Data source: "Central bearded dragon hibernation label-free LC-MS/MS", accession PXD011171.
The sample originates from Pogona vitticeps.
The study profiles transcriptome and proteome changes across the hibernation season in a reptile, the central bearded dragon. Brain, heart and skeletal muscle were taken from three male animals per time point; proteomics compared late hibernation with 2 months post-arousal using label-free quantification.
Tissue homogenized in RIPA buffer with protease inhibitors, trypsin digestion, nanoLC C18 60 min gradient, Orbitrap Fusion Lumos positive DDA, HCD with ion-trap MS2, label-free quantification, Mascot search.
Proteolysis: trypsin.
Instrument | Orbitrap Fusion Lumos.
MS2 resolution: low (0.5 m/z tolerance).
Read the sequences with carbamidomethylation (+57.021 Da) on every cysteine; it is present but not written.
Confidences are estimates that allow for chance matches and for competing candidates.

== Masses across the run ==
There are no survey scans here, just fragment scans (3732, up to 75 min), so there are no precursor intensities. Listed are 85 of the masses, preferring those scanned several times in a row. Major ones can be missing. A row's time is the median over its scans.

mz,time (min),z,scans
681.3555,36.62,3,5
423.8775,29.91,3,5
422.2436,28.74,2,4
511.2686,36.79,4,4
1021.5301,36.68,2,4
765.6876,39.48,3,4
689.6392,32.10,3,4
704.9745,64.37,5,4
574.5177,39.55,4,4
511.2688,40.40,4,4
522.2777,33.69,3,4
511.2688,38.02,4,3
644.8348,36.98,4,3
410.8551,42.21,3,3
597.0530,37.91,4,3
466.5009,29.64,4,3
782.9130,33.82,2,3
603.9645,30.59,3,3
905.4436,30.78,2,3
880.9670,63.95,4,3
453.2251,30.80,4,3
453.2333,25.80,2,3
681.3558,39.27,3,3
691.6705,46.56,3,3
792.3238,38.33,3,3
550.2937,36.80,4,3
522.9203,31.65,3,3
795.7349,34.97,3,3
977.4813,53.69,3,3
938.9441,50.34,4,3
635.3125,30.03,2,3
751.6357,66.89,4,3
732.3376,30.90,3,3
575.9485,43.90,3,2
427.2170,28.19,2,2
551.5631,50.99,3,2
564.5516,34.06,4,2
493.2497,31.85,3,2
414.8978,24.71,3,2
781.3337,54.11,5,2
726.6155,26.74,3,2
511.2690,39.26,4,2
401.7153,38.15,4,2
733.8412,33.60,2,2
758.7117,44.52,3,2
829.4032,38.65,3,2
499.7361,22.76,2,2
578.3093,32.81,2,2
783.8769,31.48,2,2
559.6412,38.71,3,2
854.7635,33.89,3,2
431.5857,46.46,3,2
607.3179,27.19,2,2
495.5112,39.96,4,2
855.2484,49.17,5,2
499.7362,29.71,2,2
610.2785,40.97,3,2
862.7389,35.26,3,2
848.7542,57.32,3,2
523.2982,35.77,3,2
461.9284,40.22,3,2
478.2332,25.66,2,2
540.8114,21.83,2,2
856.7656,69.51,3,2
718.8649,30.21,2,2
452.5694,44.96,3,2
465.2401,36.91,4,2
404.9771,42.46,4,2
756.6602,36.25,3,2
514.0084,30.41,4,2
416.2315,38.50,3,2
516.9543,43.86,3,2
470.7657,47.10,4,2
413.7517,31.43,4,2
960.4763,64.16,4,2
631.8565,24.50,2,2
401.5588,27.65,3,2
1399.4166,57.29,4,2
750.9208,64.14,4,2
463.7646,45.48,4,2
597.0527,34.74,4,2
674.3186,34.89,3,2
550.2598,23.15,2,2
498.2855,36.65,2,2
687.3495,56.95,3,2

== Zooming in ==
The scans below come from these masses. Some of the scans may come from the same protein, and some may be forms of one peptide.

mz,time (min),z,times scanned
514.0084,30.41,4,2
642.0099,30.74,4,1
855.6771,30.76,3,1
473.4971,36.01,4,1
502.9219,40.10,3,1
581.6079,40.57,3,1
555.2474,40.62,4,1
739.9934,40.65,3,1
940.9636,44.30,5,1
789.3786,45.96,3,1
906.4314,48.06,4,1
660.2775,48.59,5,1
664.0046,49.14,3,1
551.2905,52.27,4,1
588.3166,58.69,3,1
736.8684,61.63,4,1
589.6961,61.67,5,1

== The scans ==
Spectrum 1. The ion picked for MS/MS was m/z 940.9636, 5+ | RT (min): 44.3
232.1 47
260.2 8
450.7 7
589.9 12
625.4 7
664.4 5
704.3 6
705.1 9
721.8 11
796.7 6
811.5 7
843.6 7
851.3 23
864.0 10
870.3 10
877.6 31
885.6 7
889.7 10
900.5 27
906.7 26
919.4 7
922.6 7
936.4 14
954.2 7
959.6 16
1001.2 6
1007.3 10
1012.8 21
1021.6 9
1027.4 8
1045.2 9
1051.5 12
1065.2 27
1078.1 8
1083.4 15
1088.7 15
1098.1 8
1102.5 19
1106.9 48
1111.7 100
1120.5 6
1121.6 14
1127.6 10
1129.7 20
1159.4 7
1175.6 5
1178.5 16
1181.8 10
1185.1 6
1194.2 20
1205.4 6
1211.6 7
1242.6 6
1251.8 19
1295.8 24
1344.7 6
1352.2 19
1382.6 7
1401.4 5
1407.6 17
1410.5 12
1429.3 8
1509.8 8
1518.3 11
Peaks accounted for: 232.1 = y2+ +GR | 664.4 = y6+ | 811.5 = y7+ +F | 877.6 = y15++ | 1021.6 = y17++ +CK | 1065.2 = y18++ +S | 1129.7 = y19++ +E | 1194.2 = y20++ +E | 796.7 = y20+++ | 1251.8 = y21++ +D | 864.0 = y22+++ +S | 1352.2 = y23++ +N | 1518.3 = y26++ +CGD | 1181.8 = y30+++ | 260.2 = b2+ +CV | 1159.4 = b9+ | 1410.5 = b23++ | 1120.5 = y19-H2O++ | 1185.1 = y20-H2O++ | 1242.6 = y21-H2O++ | 1509.8 = b38+++ or y26-NH3++
ID: CVPGRWQCDYDNDCGDNSDEESCKPRPCSESEFSCANGR
Confidence: secure, 99%
From: Prolow-density lipoprotein receptor-related protein 1 isoform X1 (LRP1, A0A6J0SDP0)

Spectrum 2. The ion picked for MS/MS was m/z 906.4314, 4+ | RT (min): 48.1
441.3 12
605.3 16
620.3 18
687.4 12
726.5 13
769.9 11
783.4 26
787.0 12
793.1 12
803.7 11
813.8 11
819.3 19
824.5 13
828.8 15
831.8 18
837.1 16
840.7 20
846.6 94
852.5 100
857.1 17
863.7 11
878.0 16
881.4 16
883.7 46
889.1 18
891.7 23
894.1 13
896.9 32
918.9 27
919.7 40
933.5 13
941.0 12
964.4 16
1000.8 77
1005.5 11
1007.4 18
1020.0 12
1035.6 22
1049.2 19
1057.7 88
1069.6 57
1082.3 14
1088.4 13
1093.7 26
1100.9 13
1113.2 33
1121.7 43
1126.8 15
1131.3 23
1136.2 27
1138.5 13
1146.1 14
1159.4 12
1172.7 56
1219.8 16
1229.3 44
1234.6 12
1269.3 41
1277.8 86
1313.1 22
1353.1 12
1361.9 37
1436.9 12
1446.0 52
Peaks accounted for: 620.3 = y6+ | 783.4 = y7+ +Y | 1159.4 = y10+ +YNV | 883.7 = y15++ | 918.9 = y16++ +A | 1000.8 = y17++ +Y | 1057.7 = y18++ +N | 1121.7 = y19++ +Q | 1229.3 = y21++ +NT | 1277.8 = y22++ +P | 852.5 = y22+++ | 1313.1 = y23++ +A | 1361.9 = y24++ +P | 1446.0 = y26++ +PA | 964.4 = y26+++ | 605.3 = b5+ | 1069.6 = b10+ | 894.1 = b16++ | 1126.8 = b30+++ | 441.3 = b4-NH3+
ID: NTQNFKPAPAPNTQNYATYREGYNVYGTESVK
Confidence: secure, 99%
From: Glutamate receptor (GRIA3, A0ABM5EVZ5)

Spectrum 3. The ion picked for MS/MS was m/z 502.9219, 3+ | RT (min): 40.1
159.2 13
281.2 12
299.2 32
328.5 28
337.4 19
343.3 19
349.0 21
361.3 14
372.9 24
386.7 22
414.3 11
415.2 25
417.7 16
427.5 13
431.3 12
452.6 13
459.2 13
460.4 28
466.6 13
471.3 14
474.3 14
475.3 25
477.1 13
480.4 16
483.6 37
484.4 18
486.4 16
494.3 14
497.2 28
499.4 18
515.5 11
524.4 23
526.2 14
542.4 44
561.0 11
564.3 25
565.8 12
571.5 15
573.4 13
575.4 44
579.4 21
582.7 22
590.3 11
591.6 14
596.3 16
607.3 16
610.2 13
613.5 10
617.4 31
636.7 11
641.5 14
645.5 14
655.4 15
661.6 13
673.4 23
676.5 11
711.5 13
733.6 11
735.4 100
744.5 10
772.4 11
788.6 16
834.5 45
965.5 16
Peaks accounted for: 361.3 = y3+ +VSR | 460.4 = y4+ +V | 575.4 = y5+ +D | 735.4 = y6+ +C | 834.5 = y7+ +V | 417.7 = y7++ | 965.5 = y8+ +M | 483.6 = y8++ | 343.3 = b3+ +RAD | 414.3 = b4+ +A | 542.4 = b5+ +K | 673.4 = b6+ +M | 337.4 = b6++ | 772.4 = b7+ +V | 386.7 = b7++ | 655.4 = b6-H2O+ | 515.5 = b9-H2O++ | 524.4 = b5-H2O+ or b9++ | 497.2 = prec-H2O+++
ID: RADAKMVCDVVSR
Confidence: secure, 99%
From: Guanine nucleotide-binding protein G(o) subunit alpha (GNAO1, A0ABM5EV72)

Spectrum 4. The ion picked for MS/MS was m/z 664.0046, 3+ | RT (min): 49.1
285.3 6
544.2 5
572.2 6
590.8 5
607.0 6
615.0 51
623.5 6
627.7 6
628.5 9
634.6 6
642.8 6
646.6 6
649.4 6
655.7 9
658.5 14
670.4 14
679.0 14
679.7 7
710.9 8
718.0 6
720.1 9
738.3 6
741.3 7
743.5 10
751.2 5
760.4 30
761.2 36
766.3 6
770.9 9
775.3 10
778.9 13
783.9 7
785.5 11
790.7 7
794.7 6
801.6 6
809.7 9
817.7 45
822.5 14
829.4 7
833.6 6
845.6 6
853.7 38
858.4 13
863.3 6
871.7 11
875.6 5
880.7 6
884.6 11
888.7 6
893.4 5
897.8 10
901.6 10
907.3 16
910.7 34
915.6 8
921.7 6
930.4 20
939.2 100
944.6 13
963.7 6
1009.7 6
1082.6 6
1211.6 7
Peaks accounted for: 658.5 = y5+ | 901.6 = y7+ +QD | 615.0 = y10++ +PTE | 679.0 = y11++ +Q | 760.4 = y12++ +Y | 817.7 = y13++ +D | 853.7 = y14++ +A | 910.7 = y15++ +N | 939.2 = y16++ +G | 285.3 = b3+ +IGN | 858.4 = b15++ | 884.6 = y7-NH3+ | 1211.6 = y10-NH3+ | 770.9 = b14-H2O++ | 670.4 = y11-NH3++ or y11-H2O++
ID: IGNADYQPTEQDILRTR
Confidence: secure, 99%
From: Guanine nucleotide-binding protein G(o) subunit alpha (GNAO1, A0ABM5EV72)

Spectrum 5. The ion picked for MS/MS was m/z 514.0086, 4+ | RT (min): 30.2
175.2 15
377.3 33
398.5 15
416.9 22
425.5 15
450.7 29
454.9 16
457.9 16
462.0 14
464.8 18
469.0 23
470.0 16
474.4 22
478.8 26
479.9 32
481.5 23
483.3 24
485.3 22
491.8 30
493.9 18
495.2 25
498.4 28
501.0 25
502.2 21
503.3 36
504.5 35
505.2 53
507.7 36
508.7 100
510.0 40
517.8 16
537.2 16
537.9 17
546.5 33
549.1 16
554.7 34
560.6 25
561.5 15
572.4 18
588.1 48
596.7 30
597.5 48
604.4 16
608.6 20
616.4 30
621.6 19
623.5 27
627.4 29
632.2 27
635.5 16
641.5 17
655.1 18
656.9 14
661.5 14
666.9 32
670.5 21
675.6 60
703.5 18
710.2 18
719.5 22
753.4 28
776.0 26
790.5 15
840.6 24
Peaks accounted for: -
ID: unassigned

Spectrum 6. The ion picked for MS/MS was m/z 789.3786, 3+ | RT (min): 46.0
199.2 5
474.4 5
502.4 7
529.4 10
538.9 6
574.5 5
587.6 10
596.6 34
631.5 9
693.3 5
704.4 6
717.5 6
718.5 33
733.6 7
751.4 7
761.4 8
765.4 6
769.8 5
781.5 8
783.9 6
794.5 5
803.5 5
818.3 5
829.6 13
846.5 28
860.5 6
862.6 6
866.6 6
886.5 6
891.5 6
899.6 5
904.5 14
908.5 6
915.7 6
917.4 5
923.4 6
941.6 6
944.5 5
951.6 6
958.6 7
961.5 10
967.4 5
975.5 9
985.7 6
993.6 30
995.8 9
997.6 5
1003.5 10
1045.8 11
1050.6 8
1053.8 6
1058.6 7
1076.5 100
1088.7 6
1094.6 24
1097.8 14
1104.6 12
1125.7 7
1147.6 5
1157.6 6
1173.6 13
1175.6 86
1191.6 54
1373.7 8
Peaks accounted for: 502.4 = y4+ | 631.5 = y5+ +E | 718.5 = y6+ +S | 993.6 = y8+ +FQ | 1094.6 = y9+ +T | 1191.6 = y10+ +P | 596.6 = y10++ | 1097.8 = y19++ | 717.5 = b7+ | 961.5 = b9+ +ED | 1076.5 = b10+ +D | 1175.6 = b11+ +V | 1373.7 = b13+ +PT | 975.5 = y8-H2O+ | 1173.6 = y10-H2O+ | 944.5 = b9-NH3+ | 1058.6 = b10-H2O+ | 1157.6 = b11-H2O+ | 846.5 = y7+ or b8+
ID: TASLSRTEDDVPTFQSEQAQR
Confidence: secure, 99%
From: Metabotropic glutamate receptor 5 isoform X1 (GRM5, A0A6J0V119)

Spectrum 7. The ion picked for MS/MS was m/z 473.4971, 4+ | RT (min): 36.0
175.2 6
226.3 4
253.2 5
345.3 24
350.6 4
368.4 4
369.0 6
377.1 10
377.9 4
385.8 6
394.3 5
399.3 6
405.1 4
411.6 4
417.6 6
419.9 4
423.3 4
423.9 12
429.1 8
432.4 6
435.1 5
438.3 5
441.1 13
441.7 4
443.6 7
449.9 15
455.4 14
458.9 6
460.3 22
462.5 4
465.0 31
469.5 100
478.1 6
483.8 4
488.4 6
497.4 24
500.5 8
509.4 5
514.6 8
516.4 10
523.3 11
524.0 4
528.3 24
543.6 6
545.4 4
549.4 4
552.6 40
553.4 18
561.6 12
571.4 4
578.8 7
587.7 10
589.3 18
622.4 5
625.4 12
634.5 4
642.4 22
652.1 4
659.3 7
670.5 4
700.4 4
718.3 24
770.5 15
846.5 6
Peaks accounted for: 175.2 = y1+ +R | 345.3 = y3+ +GL | 523.3 = b6+ | 552.6 = b12++ | 455.4 = y4-H2O+ | 770.5 = y7-NH3+
ID: DGVPGPPGIQGEKGEQGLR
Confidence: probable, 85%
From: Collagen alpha-3(IV) chain (COL4A3, A0A6J0TMC9)

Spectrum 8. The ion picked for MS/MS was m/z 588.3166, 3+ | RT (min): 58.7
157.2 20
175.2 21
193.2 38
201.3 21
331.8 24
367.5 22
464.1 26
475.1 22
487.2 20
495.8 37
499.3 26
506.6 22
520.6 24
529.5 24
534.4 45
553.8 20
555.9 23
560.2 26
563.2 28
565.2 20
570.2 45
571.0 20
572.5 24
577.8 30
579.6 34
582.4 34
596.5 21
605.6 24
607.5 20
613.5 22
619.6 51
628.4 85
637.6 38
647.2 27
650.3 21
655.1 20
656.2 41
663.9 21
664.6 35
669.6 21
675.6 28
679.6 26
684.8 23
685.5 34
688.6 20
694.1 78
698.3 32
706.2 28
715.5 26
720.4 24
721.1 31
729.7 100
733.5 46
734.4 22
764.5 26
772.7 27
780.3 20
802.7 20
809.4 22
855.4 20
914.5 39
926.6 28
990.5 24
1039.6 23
Peaks accounted for: 193.2 = y2+ +SS | 855.4 = b7+ | 926.6 = b8+ +A | 464.1 = b8++ | 1039.6 = b9+ +I | 520.6 = b9++ | 577.8 = b10++ +D | 628.4 = b11++ +T | 694.1 = b12++ +M | 729.7 = b13++ +A | 619.6 = b11-H2O++ | 720.4 = b13-H2O++ | 582.4 = prec-H2O+++
ID: LRSKLEQAIDTMALSS
Confidence: secure, 99%
From: Plexin-A1 isoform X1 (PLXNA1, A0A6J0U8F1)

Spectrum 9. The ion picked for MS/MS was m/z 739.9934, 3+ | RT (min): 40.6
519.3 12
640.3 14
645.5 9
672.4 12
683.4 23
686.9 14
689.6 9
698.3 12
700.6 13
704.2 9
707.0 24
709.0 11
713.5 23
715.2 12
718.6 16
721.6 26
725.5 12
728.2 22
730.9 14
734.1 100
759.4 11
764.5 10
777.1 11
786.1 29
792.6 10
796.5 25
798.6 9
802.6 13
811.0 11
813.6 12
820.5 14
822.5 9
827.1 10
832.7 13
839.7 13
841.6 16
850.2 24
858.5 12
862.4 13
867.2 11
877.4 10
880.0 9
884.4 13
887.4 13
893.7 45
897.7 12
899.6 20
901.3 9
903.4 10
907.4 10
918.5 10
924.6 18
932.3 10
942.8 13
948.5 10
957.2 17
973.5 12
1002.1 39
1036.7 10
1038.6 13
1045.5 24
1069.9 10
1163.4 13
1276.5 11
Peaks accounted for: 683.4 = y5+ | 796.5 = y6+ +I | 924.6 = y7+ +K | 721.6 = y11++ | 786.1 = y12++ +E | 850.2 = y13++ +Q | 893.7 = y14++ +S | 973.5 = y15++ +C | 1002.1 = y16++ +G | 1045.5 = y17++ +S | 942.8 = b16++ | 759.4 = b7-H2O+ or b13-H2O++ | 734.1 = prec-H2O+++
ID: QSGCSQECEDLKIGYKCR
Confidence: secure, 99%
From: Prolow-density lipoprotein receptor-related protein 1 isoform X1 (LRP1, A0A6J0SDP0)

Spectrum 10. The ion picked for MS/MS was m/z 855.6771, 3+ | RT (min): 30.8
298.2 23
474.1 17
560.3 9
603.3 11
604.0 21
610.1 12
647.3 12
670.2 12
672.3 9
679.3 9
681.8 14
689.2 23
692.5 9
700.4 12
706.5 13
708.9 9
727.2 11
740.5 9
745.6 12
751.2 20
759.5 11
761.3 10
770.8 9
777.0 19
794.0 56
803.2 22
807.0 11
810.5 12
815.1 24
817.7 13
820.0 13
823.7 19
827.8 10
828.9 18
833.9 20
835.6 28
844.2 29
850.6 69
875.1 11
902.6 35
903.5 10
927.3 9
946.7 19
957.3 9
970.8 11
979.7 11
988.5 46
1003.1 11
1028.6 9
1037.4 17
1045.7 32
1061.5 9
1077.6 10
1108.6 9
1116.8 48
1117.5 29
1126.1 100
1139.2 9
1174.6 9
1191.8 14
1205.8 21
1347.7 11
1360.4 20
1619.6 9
Peaks accounted for: 560.3 = y4+ | 689.2 = y5+ +E | 817.7 = y6+ +K | 946.7 = y7+ +E | 1061.5 = y8+ +D | 1205.8 = y10+ +GS | 603.3 = y10++ | 833.9 = y14++ | 902.6 = y15++ +H | 988.5 = y17++ +GD | 1045.7 = y18++ +D | 1126.1 = y19++ +C | 751.2 = y19+++ | 794.0 = y20+++ +K | 647.3 = b5+ | 1174.6 = b9+ | 1360.4 = b11+ +AD | 1619.6 = b14+ +GSD | 810.5 = b14++ | 875.1 = b15++ +E | 298.2 = b2-NH3+ | 700.4 = b12-H2O++
ID: WKCDGDHDCADGSDEKECKPR
Confidence: secure, 99%
From: Prolow-density lipoprotein receptor-related protein 1 isoform X1 (LRP1, A0A6J0SDP0)

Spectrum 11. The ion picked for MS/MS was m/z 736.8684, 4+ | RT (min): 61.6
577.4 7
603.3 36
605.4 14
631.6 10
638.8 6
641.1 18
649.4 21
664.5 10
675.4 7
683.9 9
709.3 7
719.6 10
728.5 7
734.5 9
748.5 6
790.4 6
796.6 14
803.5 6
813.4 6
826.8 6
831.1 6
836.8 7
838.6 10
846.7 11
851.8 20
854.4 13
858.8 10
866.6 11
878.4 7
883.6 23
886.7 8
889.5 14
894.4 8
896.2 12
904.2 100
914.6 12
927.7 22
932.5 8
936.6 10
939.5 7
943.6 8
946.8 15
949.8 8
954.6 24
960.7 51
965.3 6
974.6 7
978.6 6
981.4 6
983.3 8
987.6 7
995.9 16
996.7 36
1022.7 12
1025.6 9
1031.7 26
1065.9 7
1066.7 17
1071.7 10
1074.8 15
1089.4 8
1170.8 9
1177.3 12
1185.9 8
Peaks accounted for: 649.4 = y6+ | 796.6 = y7+ +F | 883.6 = y8+ +S | 954.6 = y9+ +A | 1025.6 = y10+ +A | 978.6 = y18++ | 1071.7 = y20++ +VS | 1170.8 = y22++ +PT | 605.4 = b5+ | 803.5 = b7+ +PT | 904.2 = b16++ | 603.3 = b16+++ | 960.7 = b17++ +L | 1031.7 = b19++ +AA | 1177.3 = b22++ +SFG | 866.6 = y8-NH3+ | 936.6 = y9-H2O+ | 577.4 = a5+
ID: VCHAHPTVSEAFREANLAASFGKAINF
Confidence: secure, 99%
From: Dihydrolipoyl dehydrogenase (DLD, A0A6J0SFW3)

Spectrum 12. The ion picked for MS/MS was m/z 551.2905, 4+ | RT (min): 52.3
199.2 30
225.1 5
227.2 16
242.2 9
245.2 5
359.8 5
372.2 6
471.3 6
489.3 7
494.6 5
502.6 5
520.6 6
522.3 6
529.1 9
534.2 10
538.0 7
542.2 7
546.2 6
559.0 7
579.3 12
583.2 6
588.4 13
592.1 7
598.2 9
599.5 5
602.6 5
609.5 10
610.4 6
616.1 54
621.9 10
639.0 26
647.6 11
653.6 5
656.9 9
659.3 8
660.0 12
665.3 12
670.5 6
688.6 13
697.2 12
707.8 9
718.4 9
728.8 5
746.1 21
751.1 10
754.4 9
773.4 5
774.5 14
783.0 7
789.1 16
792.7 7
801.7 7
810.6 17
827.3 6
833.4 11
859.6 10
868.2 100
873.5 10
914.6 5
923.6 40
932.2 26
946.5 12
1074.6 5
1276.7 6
Peaks accounted for: 489.3 = y3+ +WKR | 245.2 = y3++ | 718.4 = y5+ +ND | 359.8 = y5++ | 833.4 = y6+ +D | 946.5 = y7+ +I | 1074.6 = y8+ +K | 538.0 = y8++ | 588.4 = y9++ +T | 1276.7 = y10+ +T | 639.0 = y10++ | 688.6 = y11++ +V | 746.1 = y12++ +D | 810.6 = y13++ +E | 868.2 = y14++ +D | 932.2 = y15++ +Q | 621.9 = y15+++ | 697.2 = y17+++ +IL | 227.2 = b2+ +II | 583.2 = b5+ +LQD | 827.3 = b7+ +ED | 471.3 = y3-H2O+ | 199.2 = a2+ | 579.3 = y14+++ or y9-H2O++
ID: IILQDEDVTTKIDNDWKR
Confidence: secure, 99%
From: Plexin-A1 isoform X1 (PLXNA1, A0A6J0U8F1)

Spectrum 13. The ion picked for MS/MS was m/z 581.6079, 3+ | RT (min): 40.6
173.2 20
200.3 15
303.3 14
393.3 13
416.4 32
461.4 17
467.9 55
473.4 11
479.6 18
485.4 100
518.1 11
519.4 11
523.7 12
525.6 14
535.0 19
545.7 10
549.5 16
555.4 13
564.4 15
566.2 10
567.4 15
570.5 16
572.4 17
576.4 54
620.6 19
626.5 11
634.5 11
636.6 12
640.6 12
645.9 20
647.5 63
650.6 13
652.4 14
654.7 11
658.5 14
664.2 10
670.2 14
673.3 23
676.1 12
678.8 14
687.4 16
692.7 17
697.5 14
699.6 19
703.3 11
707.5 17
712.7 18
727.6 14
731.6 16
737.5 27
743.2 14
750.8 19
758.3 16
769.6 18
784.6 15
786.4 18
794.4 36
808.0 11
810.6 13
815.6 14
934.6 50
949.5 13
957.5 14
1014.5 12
Peaks accounted for: 416.4 = y4+ | 576.4 = y5+ +C | 647.5 = y6+ +A | 794.4 = y7+ +F | 957.5 = y8+ +Y | 479.6 = y8++ | 620.6 = y11++ +PAN | 808.0 = y14++ +SKC | 786.4 = b7+ | 949.5 = b8+ +Y
ID: KSKCPANYFACPSGR
Confidence: secure, 99%
From: Prolow-density lipoprotein receptor-related protein 1 isoform X1 (LRP1, A0A6J0SDP0)

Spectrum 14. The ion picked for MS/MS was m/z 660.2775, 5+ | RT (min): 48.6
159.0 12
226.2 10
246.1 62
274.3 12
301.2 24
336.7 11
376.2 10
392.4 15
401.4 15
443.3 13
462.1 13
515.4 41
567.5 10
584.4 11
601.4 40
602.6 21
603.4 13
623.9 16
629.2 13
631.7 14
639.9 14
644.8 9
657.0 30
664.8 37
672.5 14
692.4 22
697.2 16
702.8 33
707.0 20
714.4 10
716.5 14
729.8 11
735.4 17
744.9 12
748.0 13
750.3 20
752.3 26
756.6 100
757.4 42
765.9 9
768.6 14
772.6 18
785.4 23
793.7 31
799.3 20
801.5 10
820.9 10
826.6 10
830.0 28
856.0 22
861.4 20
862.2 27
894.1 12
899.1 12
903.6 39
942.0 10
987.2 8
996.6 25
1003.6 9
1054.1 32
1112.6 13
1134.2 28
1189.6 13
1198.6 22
Peaks accounted for: 376.2 = y3+ +NSR | 601.4 = y5+ +PK | 301.2 = y5++ | 672.5 = y6+ +A | 336.7 = y6++ | 801.5 = y7+ +E | 401.4 = y7++ | 1003.6 = y9+ +SD | 623.9 = y11++ +DQ | 692.4 = y12++ +H | 772.6 = y13++ +C | 515.4 = y13+++ | 830.0 = y14++ +D | 903.6 = y15++ +F | 996.6 = y17++ +GE | 664.8 = y17+++ | 1054.1 = y18++ +D | 1134.2 = y19++ +C | 756.6 = y19+++ | 1198.6 = y20++ +E | 861.4 = y21+++ +W | 942.0 = y23+++ +KL | 274.3 = b2+ +CL | 716.5 = b6+ | 765.9 = b18+++ | 246.1 = a2+ | 657.0 = prec-H2O^5 | 159.0 = imm W
ID: CLSNKLWECDGEFDCHDQSDEAPKNSR
Confidence: secure, 99%
From: Prolow-density lipoprotein receptor-related protein 1 isoform X1 (LRP1, A0A6J0SDP0)

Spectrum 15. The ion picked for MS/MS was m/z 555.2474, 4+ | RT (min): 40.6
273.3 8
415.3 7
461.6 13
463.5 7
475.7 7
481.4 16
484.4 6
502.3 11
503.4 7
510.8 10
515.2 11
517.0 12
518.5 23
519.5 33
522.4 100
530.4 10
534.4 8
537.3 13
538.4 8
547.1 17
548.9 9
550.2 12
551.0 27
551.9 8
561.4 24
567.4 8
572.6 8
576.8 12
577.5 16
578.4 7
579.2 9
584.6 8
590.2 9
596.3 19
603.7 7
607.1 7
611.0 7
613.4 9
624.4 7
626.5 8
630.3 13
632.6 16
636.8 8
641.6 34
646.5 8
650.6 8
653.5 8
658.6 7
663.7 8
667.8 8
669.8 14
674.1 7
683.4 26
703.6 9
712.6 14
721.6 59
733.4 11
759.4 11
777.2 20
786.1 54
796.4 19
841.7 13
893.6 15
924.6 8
The same neutral mass as scan 9, in a different charge state and at about the same time. The peaks in common include scan 9's y5+, y6+, y7+, y11++, y12++ and y14++.
Peaks accounted for: 626.5 = y4+ | 683.4 = y5+ +G | 796.4 = y6+ +I | 924.6 = y7+ +K | 519.5 = y8++ +L | 576.8 = y9++ +D | 641.6 = y10++ +E | 721.6 = y11++ +C | 786.1 = y12++ +E | 893.6 = y14++ +SQ | 596.3 = y14+++ | 273.3 = b3+ +QSG | 415.3 = b4-H2O+ | 630.3 = b6-H2O+ | 759.4 = b13-H2O++ or b7-H2O+ | 777.2 = b7+ or y12-H2O++ | 551.0 = prec-H2O++++
ID: QSGCSQECEDLKIGYKCR
Confidence: secure, 99%
From: Prolow-density lipoprotein receptor-related protein 1 isoform X1 (LRP1, A0A6J0SDP0)

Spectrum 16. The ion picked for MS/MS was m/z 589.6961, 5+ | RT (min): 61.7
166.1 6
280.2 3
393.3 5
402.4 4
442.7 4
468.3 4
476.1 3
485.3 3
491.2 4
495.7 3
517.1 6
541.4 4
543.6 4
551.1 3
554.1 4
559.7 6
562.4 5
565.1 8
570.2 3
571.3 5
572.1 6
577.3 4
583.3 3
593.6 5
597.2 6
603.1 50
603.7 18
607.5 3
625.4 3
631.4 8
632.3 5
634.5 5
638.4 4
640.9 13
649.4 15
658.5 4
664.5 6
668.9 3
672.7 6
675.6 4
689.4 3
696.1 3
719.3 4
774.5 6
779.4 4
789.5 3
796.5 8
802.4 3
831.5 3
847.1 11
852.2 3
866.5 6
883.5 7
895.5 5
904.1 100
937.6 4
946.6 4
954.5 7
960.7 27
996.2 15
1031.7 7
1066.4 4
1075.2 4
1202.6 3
Same neutral mass as scan 11, at another charge and at about the same time. Shared peaks include that scan's b16++, b16+++, b17++, b19++, y6+, y7+, y8+ and y9+.
Peaks accounted for: 166.1 = y1+ +F | 280.2 = y2+ +N | 649.4 = y6+ | 796.5 = y7+ +F | 883.5 = y8+ +S | 954.5 = y9+ +A | 468.3 = b4+ | 668.9 = b12++ | 847.1 = b15++ +REA | 565.1 = b15+++ | 904.1 = b16++ +N | 603.1 = b16+++ | 960.7 = b17++ +L | 640.9 = b17+++ | 996.2 = b18++ +A | 1031.7 = b19++ +A | 1075.2 = b20++ +S | 631.4 = y6-H2O+ | 779.4 = y7-NH3+ | 866.5 = y8-NH3+ | 577.3 = a5+
ID: VCHAHPTVSEAFREANLAASFGKAINF
Confidence: secure, 99%
From: Dihydrolipoyl dehydrogenase (DLD, A0A6J0SFW3)

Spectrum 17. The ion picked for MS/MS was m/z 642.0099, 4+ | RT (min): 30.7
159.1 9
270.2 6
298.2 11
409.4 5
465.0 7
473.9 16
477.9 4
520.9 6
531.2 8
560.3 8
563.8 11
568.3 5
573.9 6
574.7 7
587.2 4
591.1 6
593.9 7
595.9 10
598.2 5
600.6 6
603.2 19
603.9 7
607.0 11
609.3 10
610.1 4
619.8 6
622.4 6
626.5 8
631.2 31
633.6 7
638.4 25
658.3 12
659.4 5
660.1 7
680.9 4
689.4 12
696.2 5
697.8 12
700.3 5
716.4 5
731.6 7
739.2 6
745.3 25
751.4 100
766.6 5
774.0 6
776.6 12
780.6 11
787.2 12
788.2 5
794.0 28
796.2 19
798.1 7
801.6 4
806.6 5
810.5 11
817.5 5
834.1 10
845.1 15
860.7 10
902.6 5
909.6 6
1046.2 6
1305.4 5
Same neutral mass as scan 10, at another charge and at about the same time. The peaks in common include scan 10's y4+, y5+, y6+, y10++, y14++, y15++, y19+++ and y20+++.
Peaks accounted for: 560.3 = y4+ | 689.4 = y5+ +E | 817.5 = y6+ +K | 409.4 = y6++ | 473.9 = y7++ +E | 603.2 = y10++ +GSD | 696.2 = y12++ +AD | 776.6 = y13++ +C | 834.1 = y14++ +D | 902.6 = y15++ +H | 1046.2 = y18++ +DGD | 697.8 = y18+++ | 751.4 = y19+++ +C | 794.0 = y20+++ +K | 680.9 = b11++ | 810.5 = b14++ +GSD | 298.2 = b2-NH3+ | 745.3 = b6-NH3+ or y19-H2O+++ | 159.1 = imm W
ID: WKCDGDHDCADGSDEKECKPR
Confidence: secure, 99%
From: Prolow-density lipoprotein receptor-related protein 1 isoform X1 (LRP1, A0A6J0SDP0)

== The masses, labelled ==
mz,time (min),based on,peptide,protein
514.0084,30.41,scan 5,unlabelled,-
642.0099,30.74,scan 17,WKCDGDHDCADGSDEKECKPR,LRP1
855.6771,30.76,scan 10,WKCDGDHDCADGSDEKECKPR,LRP1
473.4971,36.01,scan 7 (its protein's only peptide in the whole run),DGVPGPPGIQGEKGEQGLR,COL4A3 (rests on one peptide)
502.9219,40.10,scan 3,RADAKMVCDVVSR,GNAO1
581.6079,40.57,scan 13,KSKCPANYFACPSGR,LRP1
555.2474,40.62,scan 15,QSGCSQECEDLKIGYKCR,LRP1
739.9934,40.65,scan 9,QSGCSQECEDLKIGYKCR,LRP1
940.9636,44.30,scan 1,CVPGRWQCDYDNDCGDNSDEESCKPRPCSESEFSCANGR,LRP1
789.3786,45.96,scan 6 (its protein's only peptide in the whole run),TASLSRTEDDVPTFQSEQAQR,GRM5 (rests on one peptide)
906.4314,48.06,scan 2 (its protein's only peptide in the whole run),NTQNFKPAPAPNTQNYATYREGYNVYGTESVK,GRIA3 (rests on one peptide)
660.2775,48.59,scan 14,CLSNKLWECDGEFDCHDQSDEAPKNSR,LRP1
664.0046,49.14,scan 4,IGNADYQPTEQDILRTR,GNAO1
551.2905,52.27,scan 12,IILQDEDVTTKIDNDWKR,PLXNA1
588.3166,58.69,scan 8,LRSKLEQAIDTMALSS,PLXNA1
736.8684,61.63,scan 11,VCHAHPTVSEAFREANLAASFGKAINF,DLD
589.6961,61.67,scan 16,VCHAHPTVSEAFREANLAASFGKAINF,DLD

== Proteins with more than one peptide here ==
- Scans 1, 9, 10, 13, 14, 15 and 17: 5 peptides of Prolow-density lipoprotein receptor-related protein 1 isoform X1 (LRP1, A0A6J0SDP0). These scans cover residues 2766-2780, 2943-2969, 3021-3038, 3620-3658 and 3664-3684 of its 4619 residues.
- Scans 3 and 4: 2 peptides of Guanine nucleotide-binding protein G(o) subunit alpha (GNAO1, A0ABM5EV72). These scans cover residues 101-113 and 163-179 of its 354 residues.
- Scans 8 and 12: 2 peptides of Plexin-A1 isoform X1 (PLXNA1, A0A6J0U8F1). These scans cover residues 1575-1592 and 1890-1905 of its 1905 residues.